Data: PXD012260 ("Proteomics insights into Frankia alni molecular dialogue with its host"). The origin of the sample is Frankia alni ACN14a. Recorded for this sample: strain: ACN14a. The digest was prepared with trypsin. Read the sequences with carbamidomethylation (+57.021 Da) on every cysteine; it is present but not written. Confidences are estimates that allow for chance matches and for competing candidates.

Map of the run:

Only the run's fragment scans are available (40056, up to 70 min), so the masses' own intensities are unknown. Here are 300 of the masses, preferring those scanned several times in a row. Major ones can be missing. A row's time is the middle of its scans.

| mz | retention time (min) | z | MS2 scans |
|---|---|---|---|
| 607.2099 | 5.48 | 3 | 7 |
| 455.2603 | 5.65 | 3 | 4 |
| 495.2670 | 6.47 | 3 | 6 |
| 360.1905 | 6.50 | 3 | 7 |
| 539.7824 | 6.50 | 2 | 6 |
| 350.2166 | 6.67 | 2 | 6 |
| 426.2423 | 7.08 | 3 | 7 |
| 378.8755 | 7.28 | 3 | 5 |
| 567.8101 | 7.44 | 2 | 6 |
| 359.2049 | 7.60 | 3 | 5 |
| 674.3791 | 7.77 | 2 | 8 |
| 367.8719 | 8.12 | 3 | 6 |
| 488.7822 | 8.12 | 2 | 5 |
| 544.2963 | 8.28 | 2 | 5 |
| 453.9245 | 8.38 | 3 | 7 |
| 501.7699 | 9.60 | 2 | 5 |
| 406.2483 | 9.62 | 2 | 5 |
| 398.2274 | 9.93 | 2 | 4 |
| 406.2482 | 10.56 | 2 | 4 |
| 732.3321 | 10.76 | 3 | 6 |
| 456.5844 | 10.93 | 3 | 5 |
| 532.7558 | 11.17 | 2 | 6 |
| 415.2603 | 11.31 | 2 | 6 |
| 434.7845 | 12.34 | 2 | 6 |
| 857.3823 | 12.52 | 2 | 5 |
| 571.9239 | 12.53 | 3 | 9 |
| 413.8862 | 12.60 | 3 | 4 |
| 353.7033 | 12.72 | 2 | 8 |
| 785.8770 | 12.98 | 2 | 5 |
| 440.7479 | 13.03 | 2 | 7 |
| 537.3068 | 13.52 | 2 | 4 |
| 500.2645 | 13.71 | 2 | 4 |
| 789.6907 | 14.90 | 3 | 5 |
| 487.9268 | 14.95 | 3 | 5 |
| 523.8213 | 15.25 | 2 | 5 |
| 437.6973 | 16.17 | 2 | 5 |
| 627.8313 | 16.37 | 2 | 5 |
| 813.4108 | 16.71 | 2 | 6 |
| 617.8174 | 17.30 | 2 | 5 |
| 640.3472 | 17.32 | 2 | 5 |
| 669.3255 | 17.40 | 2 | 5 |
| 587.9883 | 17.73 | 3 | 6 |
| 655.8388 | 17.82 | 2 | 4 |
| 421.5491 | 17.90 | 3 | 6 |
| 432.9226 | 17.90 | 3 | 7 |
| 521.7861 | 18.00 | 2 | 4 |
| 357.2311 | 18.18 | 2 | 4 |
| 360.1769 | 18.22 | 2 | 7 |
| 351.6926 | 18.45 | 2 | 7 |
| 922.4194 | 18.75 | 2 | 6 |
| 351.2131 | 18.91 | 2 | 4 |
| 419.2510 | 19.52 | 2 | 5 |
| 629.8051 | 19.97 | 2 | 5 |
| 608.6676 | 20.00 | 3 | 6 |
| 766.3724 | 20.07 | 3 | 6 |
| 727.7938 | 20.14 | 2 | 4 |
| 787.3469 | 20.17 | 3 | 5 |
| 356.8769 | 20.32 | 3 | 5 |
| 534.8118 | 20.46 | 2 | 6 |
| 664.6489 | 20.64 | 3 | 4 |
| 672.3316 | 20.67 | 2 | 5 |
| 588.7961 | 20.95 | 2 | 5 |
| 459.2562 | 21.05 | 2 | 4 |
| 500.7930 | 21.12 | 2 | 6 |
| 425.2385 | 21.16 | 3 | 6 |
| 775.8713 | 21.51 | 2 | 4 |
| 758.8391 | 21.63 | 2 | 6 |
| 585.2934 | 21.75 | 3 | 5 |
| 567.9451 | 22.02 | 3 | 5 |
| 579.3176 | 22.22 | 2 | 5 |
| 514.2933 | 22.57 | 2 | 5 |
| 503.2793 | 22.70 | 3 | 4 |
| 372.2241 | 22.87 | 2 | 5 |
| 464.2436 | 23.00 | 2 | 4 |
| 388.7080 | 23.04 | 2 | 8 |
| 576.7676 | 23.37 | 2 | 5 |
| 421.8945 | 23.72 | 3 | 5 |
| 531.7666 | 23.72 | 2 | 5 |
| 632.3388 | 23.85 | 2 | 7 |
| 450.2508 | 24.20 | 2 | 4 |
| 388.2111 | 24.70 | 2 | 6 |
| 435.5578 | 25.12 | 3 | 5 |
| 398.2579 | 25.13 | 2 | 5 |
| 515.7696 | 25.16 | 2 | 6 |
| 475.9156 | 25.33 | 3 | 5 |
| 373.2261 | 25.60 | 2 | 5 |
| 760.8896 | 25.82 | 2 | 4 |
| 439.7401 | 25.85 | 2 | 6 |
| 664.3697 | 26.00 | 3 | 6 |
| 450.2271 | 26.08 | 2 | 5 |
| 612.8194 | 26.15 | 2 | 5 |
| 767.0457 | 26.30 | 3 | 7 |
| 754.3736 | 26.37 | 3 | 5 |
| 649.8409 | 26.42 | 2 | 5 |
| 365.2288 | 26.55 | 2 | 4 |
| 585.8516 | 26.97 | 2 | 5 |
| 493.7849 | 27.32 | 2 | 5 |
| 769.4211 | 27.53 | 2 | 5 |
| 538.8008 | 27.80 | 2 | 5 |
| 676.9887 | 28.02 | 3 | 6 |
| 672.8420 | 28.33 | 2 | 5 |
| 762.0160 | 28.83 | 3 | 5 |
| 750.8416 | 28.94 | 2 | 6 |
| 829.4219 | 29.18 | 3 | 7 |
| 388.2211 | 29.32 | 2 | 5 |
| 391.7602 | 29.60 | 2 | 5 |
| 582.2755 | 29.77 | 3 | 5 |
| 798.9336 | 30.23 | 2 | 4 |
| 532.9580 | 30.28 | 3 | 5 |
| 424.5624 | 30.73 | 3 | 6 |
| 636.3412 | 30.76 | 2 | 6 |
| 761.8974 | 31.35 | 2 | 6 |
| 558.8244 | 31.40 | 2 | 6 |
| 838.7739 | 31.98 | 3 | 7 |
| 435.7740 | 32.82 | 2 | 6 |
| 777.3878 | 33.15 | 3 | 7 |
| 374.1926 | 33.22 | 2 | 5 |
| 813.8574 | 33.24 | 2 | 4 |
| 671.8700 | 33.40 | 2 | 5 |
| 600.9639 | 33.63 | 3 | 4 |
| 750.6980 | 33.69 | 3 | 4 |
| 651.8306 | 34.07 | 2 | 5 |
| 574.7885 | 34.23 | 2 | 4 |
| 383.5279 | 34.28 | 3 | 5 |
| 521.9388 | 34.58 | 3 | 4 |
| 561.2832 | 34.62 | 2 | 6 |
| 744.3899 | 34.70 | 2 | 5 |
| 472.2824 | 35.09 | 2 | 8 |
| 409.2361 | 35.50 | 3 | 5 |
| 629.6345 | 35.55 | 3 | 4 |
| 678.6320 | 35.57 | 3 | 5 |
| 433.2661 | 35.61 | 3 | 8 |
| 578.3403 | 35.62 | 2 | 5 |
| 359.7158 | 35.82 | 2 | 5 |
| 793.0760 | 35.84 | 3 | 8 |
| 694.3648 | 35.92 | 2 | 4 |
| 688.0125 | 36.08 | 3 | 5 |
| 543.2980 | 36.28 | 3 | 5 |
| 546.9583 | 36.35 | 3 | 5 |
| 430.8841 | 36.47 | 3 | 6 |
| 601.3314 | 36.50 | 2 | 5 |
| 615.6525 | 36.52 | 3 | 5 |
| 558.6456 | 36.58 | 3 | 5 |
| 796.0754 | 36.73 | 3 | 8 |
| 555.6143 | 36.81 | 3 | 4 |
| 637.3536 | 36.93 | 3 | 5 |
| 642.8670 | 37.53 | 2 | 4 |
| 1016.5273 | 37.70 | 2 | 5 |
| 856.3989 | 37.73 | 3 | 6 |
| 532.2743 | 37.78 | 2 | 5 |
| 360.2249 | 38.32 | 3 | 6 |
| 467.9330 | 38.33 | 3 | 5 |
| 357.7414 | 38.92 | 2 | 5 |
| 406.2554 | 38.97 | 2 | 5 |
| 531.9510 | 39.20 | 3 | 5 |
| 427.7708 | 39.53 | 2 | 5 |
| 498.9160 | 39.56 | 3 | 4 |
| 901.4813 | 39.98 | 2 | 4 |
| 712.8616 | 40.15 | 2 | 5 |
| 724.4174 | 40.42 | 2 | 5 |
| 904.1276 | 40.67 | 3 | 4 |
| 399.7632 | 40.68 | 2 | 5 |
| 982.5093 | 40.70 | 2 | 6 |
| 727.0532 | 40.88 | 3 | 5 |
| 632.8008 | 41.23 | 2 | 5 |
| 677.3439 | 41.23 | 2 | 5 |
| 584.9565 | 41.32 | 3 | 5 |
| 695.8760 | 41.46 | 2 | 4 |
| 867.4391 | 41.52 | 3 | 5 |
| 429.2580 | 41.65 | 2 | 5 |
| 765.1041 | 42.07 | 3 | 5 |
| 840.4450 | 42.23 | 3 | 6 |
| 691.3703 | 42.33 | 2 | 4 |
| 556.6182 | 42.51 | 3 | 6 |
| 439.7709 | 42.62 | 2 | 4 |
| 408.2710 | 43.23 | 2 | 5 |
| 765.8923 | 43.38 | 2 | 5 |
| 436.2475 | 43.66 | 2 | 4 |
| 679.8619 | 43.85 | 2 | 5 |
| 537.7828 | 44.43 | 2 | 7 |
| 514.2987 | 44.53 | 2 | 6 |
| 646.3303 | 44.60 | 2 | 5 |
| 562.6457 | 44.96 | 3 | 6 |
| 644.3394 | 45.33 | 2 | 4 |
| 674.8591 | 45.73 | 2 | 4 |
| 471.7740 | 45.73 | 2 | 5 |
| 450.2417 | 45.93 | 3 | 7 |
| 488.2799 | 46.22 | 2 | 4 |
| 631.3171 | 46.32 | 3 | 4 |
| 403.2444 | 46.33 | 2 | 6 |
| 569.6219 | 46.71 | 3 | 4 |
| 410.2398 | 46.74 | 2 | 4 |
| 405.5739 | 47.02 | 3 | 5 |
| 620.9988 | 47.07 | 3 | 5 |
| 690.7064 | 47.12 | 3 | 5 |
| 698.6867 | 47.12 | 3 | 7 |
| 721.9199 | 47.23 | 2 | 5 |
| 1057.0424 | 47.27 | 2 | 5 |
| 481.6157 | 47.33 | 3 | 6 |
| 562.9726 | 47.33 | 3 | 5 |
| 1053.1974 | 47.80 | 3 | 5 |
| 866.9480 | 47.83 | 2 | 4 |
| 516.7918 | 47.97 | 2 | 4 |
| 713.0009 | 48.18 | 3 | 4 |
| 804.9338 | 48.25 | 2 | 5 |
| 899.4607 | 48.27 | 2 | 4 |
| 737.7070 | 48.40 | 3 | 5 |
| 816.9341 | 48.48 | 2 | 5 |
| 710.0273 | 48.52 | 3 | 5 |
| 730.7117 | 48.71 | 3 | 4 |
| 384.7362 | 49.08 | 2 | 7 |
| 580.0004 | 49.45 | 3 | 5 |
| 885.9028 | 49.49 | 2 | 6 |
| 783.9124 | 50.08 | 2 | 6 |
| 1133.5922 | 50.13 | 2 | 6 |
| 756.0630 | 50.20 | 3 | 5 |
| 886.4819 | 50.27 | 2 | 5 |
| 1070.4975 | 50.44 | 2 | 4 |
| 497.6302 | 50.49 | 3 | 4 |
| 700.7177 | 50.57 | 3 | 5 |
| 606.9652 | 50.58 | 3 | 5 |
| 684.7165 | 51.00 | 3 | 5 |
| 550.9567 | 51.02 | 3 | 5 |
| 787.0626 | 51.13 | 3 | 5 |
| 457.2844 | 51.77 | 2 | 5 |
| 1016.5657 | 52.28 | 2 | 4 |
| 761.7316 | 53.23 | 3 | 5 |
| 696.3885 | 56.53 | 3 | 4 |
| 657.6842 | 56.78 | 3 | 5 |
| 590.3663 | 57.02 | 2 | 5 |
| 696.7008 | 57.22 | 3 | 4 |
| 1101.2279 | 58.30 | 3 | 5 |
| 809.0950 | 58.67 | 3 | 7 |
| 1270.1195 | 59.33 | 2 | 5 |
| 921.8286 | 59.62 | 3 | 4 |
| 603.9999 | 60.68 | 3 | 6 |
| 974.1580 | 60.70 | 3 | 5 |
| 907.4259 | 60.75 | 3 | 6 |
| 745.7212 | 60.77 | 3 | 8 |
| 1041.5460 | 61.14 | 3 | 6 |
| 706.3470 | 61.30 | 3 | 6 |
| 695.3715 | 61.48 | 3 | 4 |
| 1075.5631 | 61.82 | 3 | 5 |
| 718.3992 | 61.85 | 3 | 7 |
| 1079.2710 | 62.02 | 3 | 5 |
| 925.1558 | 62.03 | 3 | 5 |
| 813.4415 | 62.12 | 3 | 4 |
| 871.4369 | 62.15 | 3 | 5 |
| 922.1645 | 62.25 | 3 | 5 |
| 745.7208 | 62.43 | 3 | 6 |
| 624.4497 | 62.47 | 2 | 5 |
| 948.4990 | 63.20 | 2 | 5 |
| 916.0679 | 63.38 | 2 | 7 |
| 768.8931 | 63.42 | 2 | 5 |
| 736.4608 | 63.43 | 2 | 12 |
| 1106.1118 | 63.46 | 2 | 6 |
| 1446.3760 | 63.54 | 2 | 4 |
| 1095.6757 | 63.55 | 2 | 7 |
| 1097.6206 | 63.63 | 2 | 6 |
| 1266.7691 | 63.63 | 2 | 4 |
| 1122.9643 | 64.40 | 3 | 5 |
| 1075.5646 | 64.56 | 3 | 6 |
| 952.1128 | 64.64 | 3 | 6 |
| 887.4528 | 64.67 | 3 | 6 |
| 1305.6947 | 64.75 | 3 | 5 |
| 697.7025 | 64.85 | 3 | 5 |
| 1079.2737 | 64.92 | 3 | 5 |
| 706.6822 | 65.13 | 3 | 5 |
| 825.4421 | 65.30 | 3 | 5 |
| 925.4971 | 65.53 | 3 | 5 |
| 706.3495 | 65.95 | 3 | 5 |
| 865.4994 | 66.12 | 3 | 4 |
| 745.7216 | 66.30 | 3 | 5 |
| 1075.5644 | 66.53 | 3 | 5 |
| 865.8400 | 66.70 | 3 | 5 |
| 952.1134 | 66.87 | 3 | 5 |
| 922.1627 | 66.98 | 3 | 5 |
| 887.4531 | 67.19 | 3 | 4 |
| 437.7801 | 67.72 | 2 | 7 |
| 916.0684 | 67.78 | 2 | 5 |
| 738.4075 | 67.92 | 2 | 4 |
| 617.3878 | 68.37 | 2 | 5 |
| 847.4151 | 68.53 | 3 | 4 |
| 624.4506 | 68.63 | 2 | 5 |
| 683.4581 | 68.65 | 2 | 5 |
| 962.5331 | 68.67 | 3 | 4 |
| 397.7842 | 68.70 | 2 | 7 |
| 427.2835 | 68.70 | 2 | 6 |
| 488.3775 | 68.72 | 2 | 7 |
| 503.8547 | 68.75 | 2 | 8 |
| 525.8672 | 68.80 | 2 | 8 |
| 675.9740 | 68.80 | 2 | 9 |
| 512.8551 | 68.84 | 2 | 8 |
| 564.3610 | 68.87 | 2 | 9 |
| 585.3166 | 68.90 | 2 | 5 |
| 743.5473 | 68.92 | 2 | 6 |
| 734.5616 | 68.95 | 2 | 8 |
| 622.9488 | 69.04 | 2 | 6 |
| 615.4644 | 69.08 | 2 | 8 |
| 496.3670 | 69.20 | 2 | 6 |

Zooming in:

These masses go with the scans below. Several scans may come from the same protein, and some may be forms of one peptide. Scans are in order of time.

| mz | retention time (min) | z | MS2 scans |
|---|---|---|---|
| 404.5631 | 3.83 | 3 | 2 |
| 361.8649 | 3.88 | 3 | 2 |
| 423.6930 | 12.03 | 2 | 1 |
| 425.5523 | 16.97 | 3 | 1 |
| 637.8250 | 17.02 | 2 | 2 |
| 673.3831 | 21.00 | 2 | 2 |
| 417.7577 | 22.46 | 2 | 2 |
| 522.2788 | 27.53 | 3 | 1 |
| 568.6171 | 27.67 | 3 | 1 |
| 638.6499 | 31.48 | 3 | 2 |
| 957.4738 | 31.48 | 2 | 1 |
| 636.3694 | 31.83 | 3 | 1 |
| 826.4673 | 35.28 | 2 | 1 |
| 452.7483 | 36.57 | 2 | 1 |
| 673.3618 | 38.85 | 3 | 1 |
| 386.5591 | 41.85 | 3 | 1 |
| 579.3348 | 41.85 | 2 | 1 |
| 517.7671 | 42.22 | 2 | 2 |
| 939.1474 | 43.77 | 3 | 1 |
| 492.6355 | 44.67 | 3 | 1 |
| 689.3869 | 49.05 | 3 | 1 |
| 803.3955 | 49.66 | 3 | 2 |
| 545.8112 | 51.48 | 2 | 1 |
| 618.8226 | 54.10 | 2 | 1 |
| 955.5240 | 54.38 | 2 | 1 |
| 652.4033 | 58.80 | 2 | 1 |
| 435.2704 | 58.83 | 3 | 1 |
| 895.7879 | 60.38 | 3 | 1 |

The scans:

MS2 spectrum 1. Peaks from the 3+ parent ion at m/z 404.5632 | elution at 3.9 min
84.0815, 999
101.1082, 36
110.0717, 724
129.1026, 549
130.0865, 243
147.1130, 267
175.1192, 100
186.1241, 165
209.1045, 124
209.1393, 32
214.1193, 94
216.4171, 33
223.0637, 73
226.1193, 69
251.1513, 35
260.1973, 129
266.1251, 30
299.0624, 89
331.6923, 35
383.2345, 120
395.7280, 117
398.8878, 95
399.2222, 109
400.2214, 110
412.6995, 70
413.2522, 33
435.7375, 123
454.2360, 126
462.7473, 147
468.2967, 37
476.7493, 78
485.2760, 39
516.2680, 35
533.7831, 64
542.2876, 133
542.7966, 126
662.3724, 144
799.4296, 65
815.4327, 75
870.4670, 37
Putative peptide: KNVAHGHAHIK
Reliability: 0.99
From: Small ribosomal subunit protein uS11 (rpsK, Q0RRP5)
Explained peaks: [(84.0815, "imm. K-NH3"), (110.0717, "imm. H"), (129.1026, "y_1-H2O"), (147.1130, "y_1"), (130.0865, "y_1-NH3"), (186.1241, "NV-CO internal"), (662.3724, "y_6"), (542.2876, "y_10(2+)"), (260.1973, "y_2"), (209.1045, "AH internal"), (435.7375, "y_8(2+)"), (400.2214, "y_7(2+)"), (399.2222, "parent-NH3(3+) 13C"), (398.8878, "parent-NH3(3+)"), (214.1193, "NV internal"), (476.7493, "b_9(2+)"), (815.4327, "b_8"), (226.1193, "b_2-NH3"), (799.4296, "y_7"), (533.7831, "y_10-NH3(2+)"), (485.2760, "y_9(2+)"), (468.2967, "y_4"), (870.4670, "y_8"), (101.1082, "a_1"), (331.6923, "y_6(2+)"), (251.1513, "HI internal"), (413.2522, "b_4"), (266.1251, "AHG internal")]

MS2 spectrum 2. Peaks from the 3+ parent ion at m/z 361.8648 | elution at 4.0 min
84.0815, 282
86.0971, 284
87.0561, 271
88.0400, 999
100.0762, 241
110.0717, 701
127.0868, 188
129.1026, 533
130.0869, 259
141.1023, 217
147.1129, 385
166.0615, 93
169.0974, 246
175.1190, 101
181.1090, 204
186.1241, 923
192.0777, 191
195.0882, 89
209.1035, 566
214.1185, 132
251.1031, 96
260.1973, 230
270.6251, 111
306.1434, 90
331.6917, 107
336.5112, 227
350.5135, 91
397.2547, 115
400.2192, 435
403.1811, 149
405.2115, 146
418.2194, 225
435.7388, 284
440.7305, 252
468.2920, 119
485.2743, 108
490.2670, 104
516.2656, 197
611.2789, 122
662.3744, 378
Compared with scan 1, the neutral mass is about 128.10 Da lighter. Recurring here: scan 1's y_1, y_2, y_4, y_6, y_6(2+), y_7(2+), y_8(2+) and y_9(2+).
Putative peptide: NVAHGHAHIK
Reliability: 0.99
From: Small ribosomal subunit protein uS11 (rpsK, Q0RRP5)
Explained peaks: [(186.1241, "a_2"), (110.0717, "imm. H"), (209.1035, "AH internal"), (129.1026, "y_1-H2O"), (400.2192, "y_7(2+)"), (147.1129, "y_1"), (662.3744, "y_6"), (435.7388, "y_8(2+)"), (86.0971, "imm. L/I"), (84.0815, "imm. K-NH3"), (87.0561, "a_1"), (130.0869, "y_1-NH3"), (260.1973, "y_2"), (181.1090, "AH-CO internal"), (403.1811, "AHGH internal"), (214.1185, "b_2"), (468.2920, "y_4"), (397.2547, "y_3"), (485.2743, "y_9(2+)"), (331.6917, "y_6(2+)"), (195.0882, "HG internal")]

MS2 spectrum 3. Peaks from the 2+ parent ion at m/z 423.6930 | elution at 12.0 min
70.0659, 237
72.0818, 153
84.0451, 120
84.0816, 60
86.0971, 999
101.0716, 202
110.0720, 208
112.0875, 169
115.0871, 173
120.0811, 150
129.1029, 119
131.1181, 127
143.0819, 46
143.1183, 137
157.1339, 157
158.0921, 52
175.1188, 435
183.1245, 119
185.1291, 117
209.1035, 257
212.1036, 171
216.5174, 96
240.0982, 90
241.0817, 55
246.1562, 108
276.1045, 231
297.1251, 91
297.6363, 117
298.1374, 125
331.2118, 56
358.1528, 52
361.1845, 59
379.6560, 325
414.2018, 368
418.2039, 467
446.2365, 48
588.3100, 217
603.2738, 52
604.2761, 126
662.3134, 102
Putative peptide: unknown

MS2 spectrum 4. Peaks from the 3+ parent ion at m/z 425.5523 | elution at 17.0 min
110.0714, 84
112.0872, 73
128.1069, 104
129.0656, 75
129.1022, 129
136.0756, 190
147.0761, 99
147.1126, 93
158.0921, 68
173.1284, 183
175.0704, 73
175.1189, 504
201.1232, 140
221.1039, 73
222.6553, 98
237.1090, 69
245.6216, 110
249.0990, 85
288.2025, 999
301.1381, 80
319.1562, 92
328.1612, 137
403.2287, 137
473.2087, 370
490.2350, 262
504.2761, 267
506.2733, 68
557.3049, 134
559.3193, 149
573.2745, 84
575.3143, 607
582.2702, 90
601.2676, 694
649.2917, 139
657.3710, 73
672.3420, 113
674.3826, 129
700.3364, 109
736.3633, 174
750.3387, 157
Putative peptide: SRNDQVATDLR
Reliability: 0.99
From: Argininosuccinate lyase (argH, Q0RFB3)
Explained peaks: [(288.2025, "y_2"), (601.2676, "b_5"), (575.3143, "y_5"), (175.1189, "y_1"), (473.2087, "b_4"), (504.2761, "y_4"), (403.2287, "y_3"), (557.3049, "y_5-H2O"), (674.3826, "y_6"), (672.3420, "a_6"), (700.3364, "b_6"), (573.2745, "a_5"), (301.1381, "b_5(2+)"), (112.0872, "imm. R-NH3"), (237.1090, "b_4(2+)"), (158.0921, "y_1-NH3")]

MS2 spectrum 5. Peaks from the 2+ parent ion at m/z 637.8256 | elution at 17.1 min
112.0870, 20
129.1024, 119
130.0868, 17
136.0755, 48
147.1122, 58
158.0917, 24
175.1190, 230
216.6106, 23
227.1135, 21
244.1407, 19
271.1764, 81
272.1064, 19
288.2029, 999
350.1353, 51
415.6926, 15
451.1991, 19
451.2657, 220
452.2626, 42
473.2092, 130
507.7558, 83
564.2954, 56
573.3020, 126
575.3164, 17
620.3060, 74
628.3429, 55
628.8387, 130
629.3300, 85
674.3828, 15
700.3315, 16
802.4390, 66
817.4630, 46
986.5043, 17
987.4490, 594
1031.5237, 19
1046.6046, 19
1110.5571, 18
The same neutral mass as scan 4, in a different charge state and at about the same time. Recurring here: that scan's b_4, b_6, y_1, y_2, y_5 and y_6.
Putative peptide: SRNDQVATDLR
Reliability: 0.99
From: Argininosuccinate lyase (argH, Q0RFB3)
Explained peaks: [(288.2029, "y_2"), (987.4490, "b_9"), (175.1190, "y_1"), (473.2092, "b_4"), (271.1764, "y_2-NH3"), (802.4390, "y_7"), (158.0917, "y_1-NH3"), (227.1135, "b_2-NH3"), (112.0870, "imm. R-NH3"), (244.1407, "b_2"), (1031.5237, "y_9"), (575.3164, "y_5"), (700.3315, "b_6"), (674.3828, "y_6")]

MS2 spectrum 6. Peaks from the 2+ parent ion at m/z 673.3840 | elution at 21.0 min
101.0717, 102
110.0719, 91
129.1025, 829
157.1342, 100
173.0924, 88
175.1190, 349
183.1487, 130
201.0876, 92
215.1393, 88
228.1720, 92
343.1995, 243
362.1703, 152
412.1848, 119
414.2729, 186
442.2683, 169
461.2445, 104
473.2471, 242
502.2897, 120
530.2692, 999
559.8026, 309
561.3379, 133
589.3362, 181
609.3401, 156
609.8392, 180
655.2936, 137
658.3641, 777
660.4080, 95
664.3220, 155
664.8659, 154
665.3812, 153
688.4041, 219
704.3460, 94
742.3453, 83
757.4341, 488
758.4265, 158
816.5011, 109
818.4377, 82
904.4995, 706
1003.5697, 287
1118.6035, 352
Putative peptide: KVDVFVKGPGSGR
Reliability: 0.99
From: Small ribosomal subunit protein uS11 (rpsK, Q0RRP5)
Explained peaks: [(530.2692, "y_6"), (658.3641, "y_7"), (904.4995, "y_9"), (757.4341, "y_8"), (1118.6035, "y_11"), (175.1190, "y_1"), (559.8026, "y_11(2+)"), (1003.5697, "y_10"), (343.1995, "b_3"), (473.2471, "y_5"), (688.4041, "b_6"), (414.2729, "a_4"), (589.3362, "b_5"), (609.8392, "y_12(2+) 13C"), (442.2683, "b_4"), (609.3401, "y_12(2+)"), (664.8659, "parent-NH3(2+)"), (362.1703, "DVF internal"), (561.3379, "a_5"), (502.2897, "y_10(2+)"), (816.5011, "b_7"), (461.2445, "VDVF internal"), (660.4080, "a_6"), (228.1720, "b_2")]

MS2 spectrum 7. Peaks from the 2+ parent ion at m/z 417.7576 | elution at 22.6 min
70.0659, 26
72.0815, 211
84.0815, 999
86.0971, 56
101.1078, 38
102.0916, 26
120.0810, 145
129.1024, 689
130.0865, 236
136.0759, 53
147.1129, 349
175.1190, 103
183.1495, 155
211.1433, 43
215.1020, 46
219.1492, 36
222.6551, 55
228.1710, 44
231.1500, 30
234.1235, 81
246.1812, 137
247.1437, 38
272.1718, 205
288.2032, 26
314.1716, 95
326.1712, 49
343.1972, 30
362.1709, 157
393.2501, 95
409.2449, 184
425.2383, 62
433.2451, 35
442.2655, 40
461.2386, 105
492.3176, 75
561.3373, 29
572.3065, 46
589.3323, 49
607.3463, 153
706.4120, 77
Compared with scan 6, this peptide measures about 511.25 Da lighter. Shared peaks include scan 6's b_2, b_3, b_4 and b_5. Shifted by that mass: scan 6's y_7 to 147.1129 (y_1 here), y_8 to 246.1812 (y_2 here), y_9 to 393.2501 (y_3 here), y_10 to 492.3176 (y_4 here), y_11 to 607.3463 (y_5 here).
Putative peptide: KVDVFVK
Reliability: 0.99
From: Small ribosomal subunit protein uS11 (rpsK, Q0RRP5)
Explained peaks: [(84.0815, "imm. K-NH3"), (129.1024, "y_1-H2O"), (147.1129, "y_1"), (130.0865, "y_1-NH3"), (72.0815, "imm. V"), (409.2449, "parent-NH3(2+)"), (362.1709, "DVF internal"), (607.3463, "y_5"), (120.0810, "imm. F"), (246.1812, "y_2"), (461.2386, "VDVF internal"), (314.1716, "VDV internal"), (393.2501, "y_3"), (706.4120, "y_6"), (492.3176, "y_4"), (425.2383, "b_4-NH3"), (326.1712, "b_3-NH3"), (589.3323, "b_5"), (572.3065, "b_5-NH3"), (215.1020, "VD internal"), (228.1710, "b_2"), (211.1433, "b_2-NH3"), (442.2655, "b_4"), (101.1078, "a_1"), (247.1437, "VF internal"), (219.1492, "VF-CO internal"), (343.1972, "b_3"), (561.3373, "a_5")]

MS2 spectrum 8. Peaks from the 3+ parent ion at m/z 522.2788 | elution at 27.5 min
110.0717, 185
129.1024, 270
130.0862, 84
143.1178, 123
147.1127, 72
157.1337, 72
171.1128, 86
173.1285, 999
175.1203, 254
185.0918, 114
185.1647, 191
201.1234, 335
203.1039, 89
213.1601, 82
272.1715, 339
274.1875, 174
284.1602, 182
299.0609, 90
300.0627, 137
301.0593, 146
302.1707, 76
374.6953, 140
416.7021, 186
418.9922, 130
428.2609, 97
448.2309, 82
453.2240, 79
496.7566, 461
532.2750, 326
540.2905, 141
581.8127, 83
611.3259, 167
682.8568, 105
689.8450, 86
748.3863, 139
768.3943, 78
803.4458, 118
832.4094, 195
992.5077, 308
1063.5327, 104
Putative peptide: SLTTVAPFHAHEVR
Reliability: 0.99
From: Aminotransferase (FRAAL1423, Q0RQU2)
Explained peaks: [(173.1285, "a_2"), (496.7566, "y_8(2+)"), (201.1234, "b_2"), (532.2750, "y_9(2+)"), (992.5077, "y_8"), (175.1203, "y_1"), (110.0717, "imm. H"), (284.1602, "b_3-H2O"), (274.1875, "y_2"), (611.3259, "y_5"), (540.2905, "y_4"), (374.6953, "y_6(2+)"), (748.3863, "y_6"), (143.1178, "VA-CO internal"), (185.0918, "TT-H2O internal"), (682.8568, "y_12(2+)"), (203.1039, "TT internal"), (171.1128, "VA internal"), (448.2309, "y_7(2+)"), (453.2240, "APFH internal"), (302.1707, "b_3")]

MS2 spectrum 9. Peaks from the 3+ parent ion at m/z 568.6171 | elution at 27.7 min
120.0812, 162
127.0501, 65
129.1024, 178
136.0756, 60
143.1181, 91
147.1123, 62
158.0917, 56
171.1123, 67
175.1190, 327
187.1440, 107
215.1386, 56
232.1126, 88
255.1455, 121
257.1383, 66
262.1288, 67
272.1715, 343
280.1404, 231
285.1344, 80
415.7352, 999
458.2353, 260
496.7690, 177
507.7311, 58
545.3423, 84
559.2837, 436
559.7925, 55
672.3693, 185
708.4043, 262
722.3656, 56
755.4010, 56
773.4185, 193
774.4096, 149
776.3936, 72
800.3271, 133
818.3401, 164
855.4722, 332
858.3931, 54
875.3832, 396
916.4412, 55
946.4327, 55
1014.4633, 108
Putative peptide: SYHGATGGSITLTGEPR
Reliability: 0.90
From: Aminotransferase (FRAAL1423, Q0RQU2)
Explained peaks: [(559.2837, "y_5"), (272.1715, "y_2"), (175.1190, "y_1"), (458.2353, "y_4"), (773.4185, "y_7"), (672.3693, "y_6"), (818.3401, "b_9"), (800.3271, "b_9-H2O"), (255.1455, "y_2-NH3"), (1014.4633, "b_11-H2O"), (187.1440, "IT-CO internal"), (136.0756, "imm. Y"), (507.7311, "b_11-H2O(2+)"), (158.0917, "y_1-NH3"), (215.1386, "IT internal"), (755.4010, "y_7-H2O")]

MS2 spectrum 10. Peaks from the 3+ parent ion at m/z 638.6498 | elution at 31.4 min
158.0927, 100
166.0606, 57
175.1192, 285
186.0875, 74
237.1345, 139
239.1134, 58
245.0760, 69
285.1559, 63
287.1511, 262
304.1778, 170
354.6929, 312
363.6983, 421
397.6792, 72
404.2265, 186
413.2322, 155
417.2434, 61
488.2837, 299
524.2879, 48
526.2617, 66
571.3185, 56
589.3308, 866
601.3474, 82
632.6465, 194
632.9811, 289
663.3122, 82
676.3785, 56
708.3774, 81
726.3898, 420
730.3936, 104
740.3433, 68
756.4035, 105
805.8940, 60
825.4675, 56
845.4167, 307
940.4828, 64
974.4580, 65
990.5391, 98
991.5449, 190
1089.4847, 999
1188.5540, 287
Putative peptide: FRPTVEDEDVHTALER
Reliability: 0.99
From: Argininosuccinate lyase (argH, Q0RFB3)
Explained peaks: [(1089.4847, "b_9"), (589.3308, "y_5"), (363.6983, "y_6(2+)"), (726.3898, "y_6"), (354.6929, "y_6-H2O(2+)"), (845.4167, "b_7"), (488.2837, "y_4"), (632.9811, "parent-NH3(3+)"), (1188.5540, "b_10"), (175.1192, "y_1"), (287.1511, "b_2-NH3"), (632.6465, "parent-H2O(3+)"), (404.2265, "y_7-H2O(2+)"), (304.1778, "b_2"), (413.2322, "y_7(2+)"), (237.1345, "VH internal"), (730.3936, "b_6"), (158.0927, "y_1-NH3"), (601.3474, "b_5"), (663.3122, "b_11(2+)"), (708.3774, "y_6-H2O"), (245.0760, "ED internal"), (740.3433, "b_13-H2O(2+)"), (526.2617, "y_9-H2O(2+)"), (974.4580, "b_8"), (940.4828, "y_8"), (417.2434, "y_3"), (805.8940, "b_14(2+)"), (239.1134, "HT internal"), (571.3185, "y_5-H2O")]

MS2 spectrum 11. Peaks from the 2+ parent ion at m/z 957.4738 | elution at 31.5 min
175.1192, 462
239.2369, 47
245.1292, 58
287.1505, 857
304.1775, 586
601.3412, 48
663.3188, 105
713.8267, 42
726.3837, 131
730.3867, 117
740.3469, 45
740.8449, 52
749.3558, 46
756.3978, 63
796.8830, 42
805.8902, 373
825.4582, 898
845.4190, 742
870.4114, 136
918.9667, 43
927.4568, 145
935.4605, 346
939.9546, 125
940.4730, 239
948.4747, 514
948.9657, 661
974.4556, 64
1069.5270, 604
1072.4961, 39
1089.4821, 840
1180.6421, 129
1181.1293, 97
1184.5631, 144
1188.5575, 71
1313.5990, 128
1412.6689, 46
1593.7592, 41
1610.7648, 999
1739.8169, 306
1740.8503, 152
The same neutral mass as scan 10, in a different charge state and at about the same time. The peaks in common include scan 10's b_8, b_9, b_10, b_11(2+), b_14(2+), y_1, y_6 and y_8.
Putative peptide: FRPTVEDEDVHTALER
Reliability: 0.99
From: Argininosuccinate lyase (argH, Q0RFB3)
Explained peaks: [(1610.7648, "b_14"), (825.4582, "y_7"), (287.1505, "b_2-NH3"), (1089.4821, "b_9"), (845.4190, "b_7"), (948.9657, "parent-NH3(2+)"), (1069.5270, "y_9"), (304.1775, "b_2"), (948.4747, "parent-H2O(2+)"), (175.1192, "y_1"), (805.8902, "b_14(2+)"), (1739.8169, "b_15"), (940.4730, "y_8"), (1184.5631, "y_10"), (870.4114, "b_15(2+)"), (726.3837, "y_6"), (1313.5990, "y_11"), (730.3867, "b_6"), (663.3188, "b_11(2+)"), (1188.5575, "b_10"), (974.4556, "b_8"), (740.8449, "b_13-NH3(2+)"), (601.3412, "b_5"), (749.3558, "b_13(2+)"), (1412.6689, "y_12"), (740.3469, "b_13-H2O(2+)"), (713.8267, "b_12(2+)"), (796.8830, "b_14-H2O(2+)"), (1593.7592, "b_14-NH3")]

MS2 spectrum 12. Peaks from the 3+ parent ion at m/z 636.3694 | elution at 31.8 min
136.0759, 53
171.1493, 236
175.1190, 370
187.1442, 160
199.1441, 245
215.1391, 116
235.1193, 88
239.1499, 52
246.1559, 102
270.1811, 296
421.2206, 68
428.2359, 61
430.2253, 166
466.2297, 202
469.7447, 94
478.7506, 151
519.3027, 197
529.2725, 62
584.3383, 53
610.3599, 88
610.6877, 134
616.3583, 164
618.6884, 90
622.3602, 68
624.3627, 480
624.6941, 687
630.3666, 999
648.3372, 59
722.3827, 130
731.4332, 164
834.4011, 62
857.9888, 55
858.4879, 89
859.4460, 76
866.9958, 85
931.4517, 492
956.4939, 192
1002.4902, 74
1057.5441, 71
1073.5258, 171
Putative peptide: VREQLAALRPVLDRDR
Reliability: 0.60
Next best: none of these (0.40)
From: Argininosuccinate lyase (argH, Q0RFB3), if the peptide is right
Explained peaks: [(630.3666, "parent-H2O(3+)"), (175.1190, "y_1"), (731.4332, "b_13(2+)"), (858.4879, "b_15-NH3(2+)"), (866.9958, "b_15(2+)"), (428.2359, "y_3-H2O"), (857.9888, "b_15-H2O(2+)"), (239.1499, "b_2-NH3")]
Another precursor seems to contribute: TITPHTVFEAR [z=2] - b_2 215.1391, y_2 246.1559, y_6 722.3827, y_7 859.4460, y_8 956.4939, y_9 1057.5441

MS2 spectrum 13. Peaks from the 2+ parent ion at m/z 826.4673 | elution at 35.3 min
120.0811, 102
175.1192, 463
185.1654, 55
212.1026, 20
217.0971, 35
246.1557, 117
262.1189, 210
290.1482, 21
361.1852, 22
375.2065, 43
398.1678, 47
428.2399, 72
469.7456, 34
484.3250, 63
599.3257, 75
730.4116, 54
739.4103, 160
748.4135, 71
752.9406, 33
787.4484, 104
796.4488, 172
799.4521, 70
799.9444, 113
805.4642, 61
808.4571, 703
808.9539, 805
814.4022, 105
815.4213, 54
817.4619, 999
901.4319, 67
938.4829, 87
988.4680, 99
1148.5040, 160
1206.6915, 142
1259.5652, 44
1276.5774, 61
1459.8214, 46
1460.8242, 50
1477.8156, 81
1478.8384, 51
Putative peptide: EQLAALRPVLDRDR
Reliability: 0.60
Next best: none of these (0.40)
From: Argininosuccinate lyase (argH, Q0RFB3), if the peptide is right
Explained peaks: [(817.4619, "parent-H2O(2+)"), (175.1192, "y_1"), (739.4103, "b_13(2+)"), (1206.6915, "b_11"), (1477.8156, "b_13"), (428.2399, "y_3-H2O"), (730.4116, "b_13-H2O(2+)"), (752.9406, "y_13-H2O(2+)"), (290.1482, "y_2")]
Another precursor seems to contribute: FNIQCSSPEQVDAR [z=2] - y_2 246.1557, b_2 262.1189, y_3 361.1852, b_3 375.2065, y_7 814.4022, y_9 988.4680, y_10 1148.5040

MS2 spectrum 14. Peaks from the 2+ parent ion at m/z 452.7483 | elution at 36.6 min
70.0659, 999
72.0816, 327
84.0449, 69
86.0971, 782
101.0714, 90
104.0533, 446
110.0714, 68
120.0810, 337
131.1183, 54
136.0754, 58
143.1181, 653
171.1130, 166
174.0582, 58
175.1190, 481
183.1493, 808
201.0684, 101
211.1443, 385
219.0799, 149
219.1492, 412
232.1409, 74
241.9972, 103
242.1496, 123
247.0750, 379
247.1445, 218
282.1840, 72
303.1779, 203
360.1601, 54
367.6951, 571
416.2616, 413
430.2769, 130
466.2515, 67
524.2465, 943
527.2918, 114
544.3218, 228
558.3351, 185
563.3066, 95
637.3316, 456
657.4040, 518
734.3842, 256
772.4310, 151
Putative peptide: GLPLAYDR
Reliability: 0.75
Next best: none of these (0.25)
From: Argininosuccinate lyase (argH, Q0RFB3), if the peptide is right
Explained peaks: [(70.0659, "imm. P"), (524.2465, "y_4"), (183.1493, "LP-CO internal"), (86.0971, "imm. L/I"), (143.1181, "a_2"), (367.6951, "y_6(2+)"), (175.1190, "y_1"), (637.3316, "y_5"), (211.1443, "LP internal"), (734.3842, "y_6"), (171.1130, "b_2"), (282.1840, "PLA internal"), (136.0754, "imm. Y")]

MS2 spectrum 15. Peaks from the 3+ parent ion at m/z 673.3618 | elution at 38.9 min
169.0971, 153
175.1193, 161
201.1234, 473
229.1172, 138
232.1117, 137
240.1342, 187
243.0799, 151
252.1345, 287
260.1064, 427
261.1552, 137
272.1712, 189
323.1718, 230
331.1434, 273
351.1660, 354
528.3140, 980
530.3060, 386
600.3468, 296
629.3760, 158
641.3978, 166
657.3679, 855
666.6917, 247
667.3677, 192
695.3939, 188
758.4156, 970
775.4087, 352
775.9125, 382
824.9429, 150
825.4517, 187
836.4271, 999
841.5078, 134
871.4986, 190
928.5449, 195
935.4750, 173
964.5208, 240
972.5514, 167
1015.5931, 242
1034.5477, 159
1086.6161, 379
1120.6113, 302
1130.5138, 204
Putative peptide: no confident match
Seems to contain ions of: DLGTGKEQSMTITGGSALPR [z=3] - y_1 175.1193, b_2 229.1172, y_2 272.1712, y_6 600.3468, y_7 657.3679, y_8 758.4156, y_9 871.4986, y_10 972.5514

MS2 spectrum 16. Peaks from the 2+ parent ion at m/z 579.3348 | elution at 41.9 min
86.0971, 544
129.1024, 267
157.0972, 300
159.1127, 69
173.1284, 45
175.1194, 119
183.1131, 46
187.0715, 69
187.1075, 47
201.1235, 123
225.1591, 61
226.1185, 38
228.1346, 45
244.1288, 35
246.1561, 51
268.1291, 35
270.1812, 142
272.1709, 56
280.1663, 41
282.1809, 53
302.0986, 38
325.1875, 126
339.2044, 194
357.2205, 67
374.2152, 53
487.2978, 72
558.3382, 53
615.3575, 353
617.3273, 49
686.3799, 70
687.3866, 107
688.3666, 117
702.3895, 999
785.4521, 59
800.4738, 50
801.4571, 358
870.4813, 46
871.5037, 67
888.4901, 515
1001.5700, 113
Putative peptide: GVLSVSGALQAR
Reliability: 0.99
From: Argininosuccinate lyase (argH, Q0RFB3)
Explained peaks: [(702.3895, "y_7"), (86.0971, "imm. L/I"), (888.4901, "y_9"), (801.4571, "y_8"), (615.3575, "y_6"), (157.0972, "b_2"), (129.1024, "a_2"), (339.2044, "b_4-H2O"), (270.1812, "b_3"), (201.1235, "LS internal"), (175.1194, "y_1"), (1001.5700, "y_10"), (487.2978, "y_4"), (159.1127, "SV-CO internal"), (558.3382, "y_5"), (374.2152, "y_3"), (246.1561, "y_2"), (187.1075, "SV internal"), (870.4813, "y_9-H2O"), (183.1131, "LS-H2O internal"), (173.1284, "LS-CO internal"), (226.1185, "VSG-H2O internal"), (244.1288, "VSG internal")]

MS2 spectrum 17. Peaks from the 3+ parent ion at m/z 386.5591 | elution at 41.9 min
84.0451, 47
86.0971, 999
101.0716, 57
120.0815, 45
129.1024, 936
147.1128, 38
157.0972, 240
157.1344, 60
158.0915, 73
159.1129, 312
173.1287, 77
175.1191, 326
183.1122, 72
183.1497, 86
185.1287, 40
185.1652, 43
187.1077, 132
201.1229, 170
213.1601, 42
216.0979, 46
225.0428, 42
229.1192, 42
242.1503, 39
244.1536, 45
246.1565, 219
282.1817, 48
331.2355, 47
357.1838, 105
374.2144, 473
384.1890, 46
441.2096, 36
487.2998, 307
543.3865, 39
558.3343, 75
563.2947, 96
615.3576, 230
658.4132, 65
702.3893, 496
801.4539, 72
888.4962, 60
Same neutral mass as scan 16, at another charge and at about the same time. Recurring here: that scan's y_2, y_3, y_4, y_5, y_6, y_7, y_8 and y_9.
Putative peptide: GVLSVSGALQAR
Reliability: 0.99
From: Argininosuccinate lyase (argH, Q0RFB3)
Explained peaks: [(86.0971, "imm. L/I"), (129.1024, "a_2"), (702.3893, "y_7"), (374.2144, "y_3"), (175.1191, "y_1"), (159.1129, "SV-CO internal"), (487.2998, "y_4"), (157.0972, "b_2"), (615.3576, "y_6"), (246.1565, "y_2"), (201.1229, "LS internal"), (187.1077, "SV internal"), (173.1287, "LS-CO internal"), (558.3343, "y_5"), (158.0915, "y_1-NH3"), (801.4539, "y_8"), (183.1122, "LS-H2O internal"), (888.4962, "y_9"), (157.1344, "AL-CO internal"), (101.0716, "imm. Q"), (84.0451, "imm. Q-NH3"), (216.0979, "SGA internal"), (244.1536, "y_4(2+)"), (185.1652, "VL-CO internal"), (213.1601, "VL internal"), (185.1287, "AL internal"), (242.1503, "LQ internal")]

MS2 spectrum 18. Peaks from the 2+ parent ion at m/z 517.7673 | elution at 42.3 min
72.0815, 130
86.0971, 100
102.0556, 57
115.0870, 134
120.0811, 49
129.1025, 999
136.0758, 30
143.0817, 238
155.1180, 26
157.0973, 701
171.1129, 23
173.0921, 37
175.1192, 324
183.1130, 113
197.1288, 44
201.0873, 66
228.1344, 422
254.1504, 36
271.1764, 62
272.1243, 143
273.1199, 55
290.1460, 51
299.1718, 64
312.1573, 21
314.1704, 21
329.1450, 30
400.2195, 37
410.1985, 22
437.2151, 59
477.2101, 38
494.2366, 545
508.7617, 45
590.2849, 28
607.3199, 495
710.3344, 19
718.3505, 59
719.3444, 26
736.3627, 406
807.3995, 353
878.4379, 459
Putative peptide: GVAAELGFDR
Reliability: 0.99
From: Argininosuccinate lyase (argH, Q0RFB3)
Explained peaks: [(129.1025, "a_2"), (157.0973, "b_2"), (494.2366, "y_4"), (607.3199, "y_5"), (878.4379, "y_8"), (228.1344, "b_3"), (736.3627, "y_6"), (807.3995, "y_7"), (175.1192, "y_1"), (143.0817, "AA internal"), (272.1243, "AAE internal"), (115.0870, "AA-CO internal"), (72.0815, "imm. V"), (86.0971, "imm. L/I"), (201.0873, "AE internal"), (299.1718, "b_4"), (271.1764, "a_4"), (437.2151, "y_3"), (718.3505, "y_6-H2O"), (102.0556, "imm. E"), (273.1199, "y_2-NH3"), (290.1460, "y_2"), (120.0811, "imm. F"), (508.7617, "parent-H2O(2+)"), (477.2101, "y_4-NH3"), (173.0921, "AE-CO internal"), (171.1129, "VA internal"), (314.1704, "AEL internal")]

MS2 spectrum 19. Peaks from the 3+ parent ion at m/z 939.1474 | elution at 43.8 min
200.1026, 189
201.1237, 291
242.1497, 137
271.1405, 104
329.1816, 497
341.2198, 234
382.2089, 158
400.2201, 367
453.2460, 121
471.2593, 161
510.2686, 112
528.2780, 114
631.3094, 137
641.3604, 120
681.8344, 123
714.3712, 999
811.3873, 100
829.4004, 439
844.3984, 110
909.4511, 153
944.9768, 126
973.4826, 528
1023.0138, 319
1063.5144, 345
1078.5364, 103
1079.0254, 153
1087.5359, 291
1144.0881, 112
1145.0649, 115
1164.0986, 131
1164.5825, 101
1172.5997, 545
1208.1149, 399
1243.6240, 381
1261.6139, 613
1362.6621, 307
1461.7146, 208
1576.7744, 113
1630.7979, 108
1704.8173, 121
Putative peptide: SLQAAGLEVGAIQDVTPTPHN(deam)GCRPPK with an M+1 precursor
Reliability: 0.90
From: Small ribosomal subunit protein uS11 (rpsK, Q0RRP5)
Explained peaks: [(714.3712, "y_6"), (1261.6139, "y_11"), (1172.5997, "y_22(2+)"), (973.4826, "y_18(2+)"), (329.1816, "b_3"), (829.4004, "y_7"), (1208.1149, "y_23(2+)"), (1243.6240, "y_24(2+)"), (400.2201, "b_4"), (1063.5144, "y_9"), (1023.0138, "y_19(2+)"), (1362.6621, "y_12"), (201.1237, "b_2"), (1087.5359, "y_20(2+)"), (341.2198, "y_3"), (1461.7146, "y_13"), (200.1026, "QA internal"), (471.2593, "b_5"), (382.2089, "b_4-H2O"), (909.4511, "y_16(2+)"), (1079.0254, "y_20-NH3(2+)"), (242.1497, "LQ internal"), (631.3094, "y_11(2+)"), (1164.0986, "y_22-NH3(2+)"), (944.9768, "y_17(2+)"), (681.8344, "y_12(2+)"), (1704.8173, "y_15"), (453.2460, "b_5-H2O"), (641.3604, "b_7"), (528.2780, "b_6"), (1576.7744, "y_14"), (1144.0881, "y_21(2+)"), (510.2686, "b_6-H2O"), (844.3984, "y_15-NH3(2+)"), (271.1405, "QAA internal"), (1078.5364, "y_20-H2O(2+)")]

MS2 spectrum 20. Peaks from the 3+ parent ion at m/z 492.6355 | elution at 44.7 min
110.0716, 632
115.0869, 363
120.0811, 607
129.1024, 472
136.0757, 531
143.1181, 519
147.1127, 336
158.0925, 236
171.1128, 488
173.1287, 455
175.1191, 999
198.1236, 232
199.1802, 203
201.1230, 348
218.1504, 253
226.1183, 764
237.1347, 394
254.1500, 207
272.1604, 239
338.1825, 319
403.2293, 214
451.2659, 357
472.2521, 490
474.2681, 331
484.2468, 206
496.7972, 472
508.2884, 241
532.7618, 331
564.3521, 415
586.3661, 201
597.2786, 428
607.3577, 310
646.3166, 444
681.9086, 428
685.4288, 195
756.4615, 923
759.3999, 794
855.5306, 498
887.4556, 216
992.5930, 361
Putative peptide: LGLTVHVGPIVTAAK
Reliability: 0.98
From: 4-hydroxy-3-methylbut-2-enyl diphosphate reductase (ispH, Q0RQT2)
Explained peaks: [(756.4615, "y_8"), (110.0716, "imm. H"), (143.1181, "a_2"), (855.5306, "y_9"), (171.1128, "b_2"), (129.1024, "y_1-H2O"), (496.7972, "y_10(2+)"), (681.9086, "y_14(2+)"), (992.5930, "y_10"), (451.2659, "LTVH internal"), (201.1230, "y_2-NH3"), (147.1127, "y_1"), (338.1825, "TVH internal"), (218.1504, "y_2"), (272.1604, "y_3-NH3"), (254.1500, "VGP internal")]

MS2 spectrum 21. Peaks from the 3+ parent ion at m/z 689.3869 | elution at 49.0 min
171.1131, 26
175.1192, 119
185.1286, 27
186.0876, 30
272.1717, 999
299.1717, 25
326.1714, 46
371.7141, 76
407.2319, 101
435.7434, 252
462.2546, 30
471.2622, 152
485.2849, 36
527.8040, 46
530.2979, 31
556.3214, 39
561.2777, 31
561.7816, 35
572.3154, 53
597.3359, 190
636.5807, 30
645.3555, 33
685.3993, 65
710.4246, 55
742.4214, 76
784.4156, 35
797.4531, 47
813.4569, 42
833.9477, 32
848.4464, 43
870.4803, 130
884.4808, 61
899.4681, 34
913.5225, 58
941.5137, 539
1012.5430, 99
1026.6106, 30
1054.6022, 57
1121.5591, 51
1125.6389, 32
Putative peptide: RASVSALGAGALAGSSLPLDPR
Reliability: 0.90
From: Argininosuccinate lyase (argH, Q0RFB3)
Explained peaks: [(272.1717, "y_2"), (941.5137, "b_11"), (435.7434, "b_10(2+)"), (597.3359, "y_5"), (471.2622, "b_11(2+)"), (870.4803, "b_10"), (175.1192, "y_1"), (407.2319, "b_9(2+)"), (1012.5430, "y_10"), (371.7141, "b_8(2+)"), (742.4214, "b_8"), (685.3993, "b_7"), (884.4808, "y_8"), (913.5225, "a_11"), (1054.6022, "b_12"), (710.4246, "y_6"), (572.3154, "b_6"), (797.4531, "y_7"), (527.8040, "b_12(2+)"), (326.1714, "PLD internal"), (813.4569, "b_9"), (1125.6389, "b_13"), (462.2546, "b_11-H2O(2+)"), (186.0876, "GAG internal"), (1026.6106, "a_12"), (185.1286, "AL internal"), (171.1131, "LG internal"), (299.1717, "y_5(2+)")]

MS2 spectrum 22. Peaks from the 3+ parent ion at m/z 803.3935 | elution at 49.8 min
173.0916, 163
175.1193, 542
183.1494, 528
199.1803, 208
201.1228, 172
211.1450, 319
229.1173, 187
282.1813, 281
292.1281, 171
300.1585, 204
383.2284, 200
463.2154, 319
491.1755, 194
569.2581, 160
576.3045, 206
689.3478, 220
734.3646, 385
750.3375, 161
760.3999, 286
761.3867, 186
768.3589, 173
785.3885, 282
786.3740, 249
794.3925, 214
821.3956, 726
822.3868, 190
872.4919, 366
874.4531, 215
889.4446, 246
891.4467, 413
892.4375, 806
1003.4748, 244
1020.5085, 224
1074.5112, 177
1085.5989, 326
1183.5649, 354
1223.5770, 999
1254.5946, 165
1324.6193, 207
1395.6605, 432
Putative peptide: APGDLDRVFFTNGGAEATENAVR with an M+1 precursor
Reliability: 0.75
Next best: APGDLDRVFFTN(deam)GGAEATENAVR (0.10)
The 1 Da shift has two readings: isotope or deamidation.
From: Aminotransferase (FRAAL1423, Q0RQU2)
Explained peaks, taking the likeliest candidate: [(175.1193, "y_1"), (760.3999, "y_7"), (889.4446, "y_8"), (689.3478, "y_6"), (1074.5112, "y_11"), (569.2581, "b_6")]

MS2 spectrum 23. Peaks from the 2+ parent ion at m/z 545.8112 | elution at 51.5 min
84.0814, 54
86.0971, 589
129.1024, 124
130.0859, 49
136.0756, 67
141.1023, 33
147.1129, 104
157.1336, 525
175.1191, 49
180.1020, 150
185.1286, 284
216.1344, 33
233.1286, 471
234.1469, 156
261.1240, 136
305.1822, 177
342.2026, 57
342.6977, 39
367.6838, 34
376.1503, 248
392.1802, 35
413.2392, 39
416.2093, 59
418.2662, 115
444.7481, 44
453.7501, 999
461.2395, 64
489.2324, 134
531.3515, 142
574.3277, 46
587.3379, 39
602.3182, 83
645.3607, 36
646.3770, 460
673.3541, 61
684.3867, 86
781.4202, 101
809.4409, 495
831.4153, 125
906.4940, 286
Putative peptide: LAPYDLLASK
Reliability: 0.99
From: Argininosuccinate lyase (argH, Q0RFB3)
Explained peaks: [(453.7501, "y_8(2+)"), (86.0971, "imm. L/I"), (157.1336, "a_2"), (809.4409, "y_7"), (233.1286, "PY-CO internal"), (646.3770, "y_6"), (906.4940, "y_8"), (185.1286, "b_2"), (376.1503, "PYD internal"), (305.1822, "y_3"), (234.1469, "y_2"), (531.3515, "y_5"), (261.1240, "PY internal"), (489.2324, "PYDL internal"), (129.1024, "y_1-H2O"), (418.2662, "y_4"), (147.1129, "y_1"), (602.3182, "PYDLL internal"), (136.0756, "imm. Y"), (673.3541, "b_6"), (342.2026, "DLL internal"), (84.0814, "imm. K-NH3"), (130.0859, "y_1-NH3"), (444.7481, "y_8-H2O(2+)"), (413.2392, "DLLA internal"), (645.3607, "a_6"), (392.1802, "YDL internal"), (216.1344, "y_2-H2O")]

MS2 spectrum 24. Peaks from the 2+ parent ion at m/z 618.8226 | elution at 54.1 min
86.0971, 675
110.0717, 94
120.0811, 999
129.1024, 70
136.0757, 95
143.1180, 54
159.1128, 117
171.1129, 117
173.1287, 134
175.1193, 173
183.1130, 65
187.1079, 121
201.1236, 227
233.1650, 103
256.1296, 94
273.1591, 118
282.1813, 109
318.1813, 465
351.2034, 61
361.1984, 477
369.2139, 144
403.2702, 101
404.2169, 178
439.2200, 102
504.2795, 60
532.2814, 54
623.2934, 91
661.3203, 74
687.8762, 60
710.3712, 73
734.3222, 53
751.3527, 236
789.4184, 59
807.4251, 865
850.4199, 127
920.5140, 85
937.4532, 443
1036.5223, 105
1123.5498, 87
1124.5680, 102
Putative peptide: LSVSVQFDWR
Reliability: 0.99
From: Argininosuccinate lyase (argH, Q0RFB3)
Explained peaks: [(120.0811, "imm. F"), (86.0971, "imm. L/I"), (361.1984, "y_2"), (937.4532, "y_7"), (751.3527, "y_5"), (201.1236, "b_2"), (175.1193, "y_1"), (369.2139, "b_4-H2O"), (173.1287, "a_2"), (850.4199, "y_6"), (187.1079, "SV internal"), (159.1128, "SV-CO internal"), (282.1813, "b_3-H2O"), (1036.5223, "y_8"), (623.2934, "y_4"), (1123.5498, "y_9"), (183.1130, "b_2-H2O"), (734.3222, "y_5-NH3")]
Another precursor seems to contribute: LGFLPGTLYEK [z=2] - b_2 171.1129, b_3 318.1813, y_3 439.2200, y_6 710.3712, y_7 807.4251, y_8 920.5140

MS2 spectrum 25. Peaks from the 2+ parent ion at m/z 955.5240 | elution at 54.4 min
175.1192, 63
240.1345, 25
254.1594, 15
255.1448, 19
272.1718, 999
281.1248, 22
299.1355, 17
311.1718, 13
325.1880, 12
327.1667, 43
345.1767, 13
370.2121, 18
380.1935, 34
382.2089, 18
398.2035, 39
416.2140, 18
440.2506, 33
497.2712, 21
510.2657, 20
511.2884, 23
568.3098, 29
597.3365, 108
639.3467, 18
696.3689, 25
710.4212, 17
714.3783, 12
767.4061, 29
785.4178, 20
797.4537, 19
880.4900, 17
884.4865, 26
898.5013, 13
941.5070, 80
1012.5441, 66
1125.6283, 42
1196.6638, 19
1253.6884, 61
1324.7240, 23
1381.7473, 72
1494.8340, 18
Relative to scan 21, the neutral mass is about 156.11 Da lighter. Recurring here: that scan's y_1, y_2, y_5, y_6, y_7, y_8 and y_10. Shifted by that mass: that scan's b_6 to 416.2140 (b_5 here), b_10 to 714.3783 (b_9 here), b_11 to 785.4178 (b_10 here), b_12 to 898.5013 (b_11 here).
Putative peptide: ASVSALGAGALAGSSLPLDPR
Reliability: 0.99
From: Argininosuccinate lyase (argH, Q0RFB3)
Explained peaks: [(272.1718, "y_2"), (597.3365, "y_5"), (941.5070, "y_9"), (1381.7473, "y_15"), (1012.5441, "y_10"), (175.1192, "y_1"), (1253.6884, "y_13"), (327.1667, "b_4-H2O"), (1125.6283, "y_11"), (398.2035, "b_5-H2O"), (767.4061, "b_10-H2O"), (568.3098, "b_7-H2O"), (884.4865, "y_8"), (696.3689, "b_9-H2O"), (240.1345, "b_3-H2O"), (511.2884, "b_6-H2O"), (1324.7240, "y_14"), (785.4178, "b_10"), (255.1448, "y_2-NH3"), (797.4537, "y_7"), (1196.6638, "y_12"), (416.2140, "b_5"), (639.3467, "b_8-H2O"), (1494.8340, "y_16"), (880.4900, "b_11-H2O"), (710.4212, "y_6"), (254.1594, "y_2-H2O"), (345.1767, "b_4"), (898.5013, "b_11"), (714.3783, "b_9")]

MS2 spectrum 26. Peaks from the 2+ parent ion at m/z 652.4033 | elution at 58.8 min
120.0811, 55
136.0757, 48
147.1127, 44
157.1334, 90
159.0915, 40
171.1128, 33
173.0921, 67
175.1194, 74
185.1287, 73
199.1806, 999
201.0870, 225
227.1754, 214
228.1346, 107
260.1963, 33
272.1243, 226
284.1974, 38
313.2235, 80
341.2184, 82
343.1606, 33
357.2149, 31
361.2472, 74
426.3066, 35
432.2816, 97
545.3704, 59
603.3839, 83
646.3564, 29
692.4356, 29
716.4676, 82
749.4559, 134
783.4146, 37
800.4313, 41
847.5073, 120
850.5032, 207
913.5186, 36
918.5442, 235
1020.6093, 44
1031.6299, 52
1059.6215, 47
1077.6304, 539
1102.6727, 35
Putative peptide: LIGGLTGFLATLK
Reliability: 0.99
From: Argininosuccinate lyase (argH, Q0RFB3)
Explained peaks: [(199.1806, "a_2"), (1077.6304, "y_11"), (227.1754, "b_2"), (850.5032, "y_8"), (749.4559, "y_7"), (228.1346, "IGG internal"), (432.2816, "y_4"), (157.1334, "LA-CO internal"), (341.2184, "b_4"), (313.2235, "a_4"), (361.2472, "y_3"), (185.1287, "LA internal"), (173.0921, "AT internal"), (545.3704, "y_5"), (120.0811, "imm. F"), (1059.6215, "y_11-H2O"), (147.1127, "y_1"), (1020.6093, "y_10"), (284.1974, "b_3"), (260.1963, "y_2"), (171.1128, "IG internal"), (692.4356, "y_6")]
Another precursor seems to contribute: AEAIAMITTLLR [z=2] - y_1 175.1194, b_2 201.0870, b_3 272.1243, y_5 603.3839, y_6 716.4676, y_7 847.5073, y_8 918.5442, y_9 1031.6299, y_10 1102.6727

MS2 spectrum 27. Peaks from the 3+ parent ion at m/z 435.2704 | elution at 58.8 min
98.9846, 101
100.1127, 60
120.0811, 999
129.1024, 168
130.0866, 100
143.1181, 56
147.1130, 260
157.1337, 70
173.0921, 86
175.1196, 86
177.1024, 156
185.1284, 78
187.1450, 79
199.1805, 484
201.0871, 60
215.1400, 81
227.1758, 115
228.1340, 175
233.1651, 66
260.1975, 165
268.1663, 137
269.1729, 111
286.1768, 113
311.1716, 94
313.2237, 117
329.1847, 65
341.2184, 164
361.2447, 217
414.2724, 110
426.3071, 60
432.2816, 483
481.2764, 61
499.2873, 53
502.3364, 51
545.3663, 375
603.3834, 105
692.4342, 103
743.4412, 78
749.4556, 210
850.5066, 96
The same neutral mass as scan 26, at another charge and at about the same time. Shared peaks include scan 26's y_1, y_2, y_3, y_4, y_5, y_6, y_7 and y_8.
Putative peptide: LIGGLTGFLATLK
Reliability: 0.99
From: Argininosuccinate lyase (argH, Q0RFB3)
Explained peaks: [(120.0811, "imm. F"), (199.1805, "a_2"), (432.2816, "y_4"), (545.3663, "y_5"), (147.1130, "y_1"), (361.2447, "y_3"), (749.4556, "y_7"), (228.1340, "IGG internal"), (129.1024, "y_1-H2O"), (260.1975, "y_2"), (341.2184, "b_4"), (268.1663, "LAT-H2O internal"), (313.2237, "a_4"), (227.1758, "b_2"), (286.1768, "LAT internal"), (414.2724, "y_4-H2O"), (692.4342, "y_6"), (130.0866, "y_1-NH3"), (850.5066, "y_8"), (173.0921, "AT internal"), (215.1400, "LT internal"), (187.1450, "LT-CO internal"), (185.1284, "LA internal"), (157.1337, "LA-CO internal"), (329.1847, "GGLT internal")]

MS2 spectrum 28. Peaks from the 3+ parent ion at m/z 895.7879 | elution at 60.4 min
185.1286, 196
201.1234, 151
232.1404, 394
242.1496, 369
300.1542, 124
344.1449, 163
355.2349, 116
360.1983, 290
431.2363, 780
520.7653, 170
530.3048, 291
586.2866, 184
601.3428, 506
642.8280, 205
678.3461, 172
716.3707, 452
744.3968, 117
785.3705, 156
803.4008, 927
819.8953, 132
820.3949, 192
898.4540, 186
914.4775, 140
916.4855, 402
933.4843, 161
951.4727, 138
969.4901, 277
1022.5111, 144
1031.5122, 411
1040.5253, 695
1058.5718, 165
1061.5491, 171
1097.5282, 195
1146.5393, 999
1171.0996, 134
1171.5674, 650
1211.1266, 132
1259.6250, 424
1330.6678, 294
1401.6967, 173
Putative peptide: AGLLDDAELAAMLAAIDDLSDAVAQGR
Reliability: 0.99
From: Argininosuccinate lyase (argH, Q0RFB3)
Explained peaks: [(1146.5393, "y_11"), (803.4008, "y_8"), (431.2363, "y_4"), (1040.5253, "b_11"), (1171.5674, "b_12"), (601.3428, "y_6"), (716.3707, "y_7"), (1259.6250, "y_12"), (1031.5122, "y_10"), (916.4855, "y_9"), (232.1404, "y_2"), (242.1496, "b_3"), (1330.6678, "y_13"), (530.3048, "y_5"), (360.1983, "y_3"), (969.4901, "b_10"), (185.1286, "LA internal"), (898.4540, "b_9"), (1401.6967, "y_14"), (344.1449, "LDD internal"), (785.3705, "b_8"), (201.1234, "LS internal"), (1022.5111, "b_11-H2O"), (951.4727, "b_10-H2O"), (300.1542, "AID internal"), (355.2349, "b_4")]

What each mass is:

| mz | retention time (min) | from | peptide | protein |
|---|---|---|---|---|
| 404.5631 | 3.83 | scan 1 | KNVAHGHAHIK | rpsK |
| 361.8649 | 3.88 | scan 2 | NVAHGHAHIK | rpsK |
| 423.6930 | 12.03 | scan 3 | unlabelled | - |
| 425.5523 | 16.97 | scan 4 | SRNDQVATDLR | argH |
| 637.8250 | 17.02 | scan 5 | SRNDQVATDLR | argH |
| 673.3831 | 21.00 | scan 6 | KVDVFVKGPGSGR | rpsK |
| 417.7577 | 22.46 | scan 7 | KVDVFVK | rpsK |
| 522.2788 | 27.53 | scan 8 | SLTTVAPFHAHEVR | Aminotransferase (Q0RQU2) |
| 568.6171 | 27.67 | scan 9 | SYHGATGGSITLTGEPR | Aminotransferase (Q0RQU2) |
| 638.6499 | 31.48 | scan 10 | FRPTVEDEDVHTALER | argH |
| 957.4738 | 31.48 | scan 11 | FRPTVEDEDVHTALER | argH |
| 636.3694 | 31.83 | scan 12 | VREQLAALRPVLDRDR (uncertain) | argH, if the peptide is right |
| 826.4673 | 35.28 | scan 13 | EQLAALRPVLDRDR (uncertain) | argH, if the peptide is right |
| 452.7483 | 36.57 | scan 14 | GLPLAYDR (uncertain) | argH, if the peptide is right |
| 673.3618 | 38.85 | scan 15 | unlabelled | - |
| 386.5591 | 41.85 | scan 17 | GVLSVSGALQAR | argH |
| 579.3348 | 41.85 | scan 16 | GVLSVSGALQAR | argH |
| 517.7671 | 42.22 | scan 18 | GVAAELGFDR | argH |
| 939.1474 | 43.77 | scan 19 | SLQAAGLEVGAIQDVTPTPHN(deam)GCRPPK with an M+1 precursor | rpsK |
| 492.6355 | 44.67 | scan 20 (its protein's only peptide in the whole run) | LGLTVHVGPIVTAAK | ispH (rests on one peptide) |
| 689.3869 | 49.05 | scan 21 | RASVSALGAGALAGSSLPLDPR | argH |
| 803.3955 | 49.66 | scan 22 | APGDLDRVFFTNGGAEATENAVR with an M+1 precursor (uncertain) | Aminotransferase (Q0RQU2) |
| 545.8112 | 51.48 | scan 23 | LAPYDLLASK | argH |
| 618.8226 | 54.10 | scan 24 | LSVSVQFDWR | argH |
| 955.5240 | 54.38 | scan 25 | ASVSALGAGALAGSSLPLDPR | argH |
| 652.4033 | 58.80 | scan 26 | LIGGLTGFLATLK | argH |
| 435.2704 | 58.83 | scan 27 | LIGGLTGFLATLK | argH |
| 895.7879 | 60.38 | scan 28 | AGLLDDAELAAMLAAIDDLSDAVAQGR | argH |

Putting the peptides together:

- Scans 1, 2, 6, 7 and 19: 5 peptides of Small ribosomal subunit protein uS11 (rpsK, Q0RRP5). These scans cover residues 19-29, 86-98 and 104-130 of its 134 residues.
- Scans 4, 5, 10, 11, 16, 17, 18, 21, 23, 24, 25, 26, 27 and 28: 10 peptides of Argininosuccinate lyase (argH, Q0RFB3). These scans cover residues 59-78, 87-129, 147-157, 228-259, 338-350 and 462-473 of its 504 residues. Scans 12, 13 and 14 may belong here too.
- Scans 8, 9 and 22: 3 peptides of Aminotransferase (FRAAL1423, Q0RQU2). These scans cover residues 93-106, 117-139 and 156-172 of its 464 residues.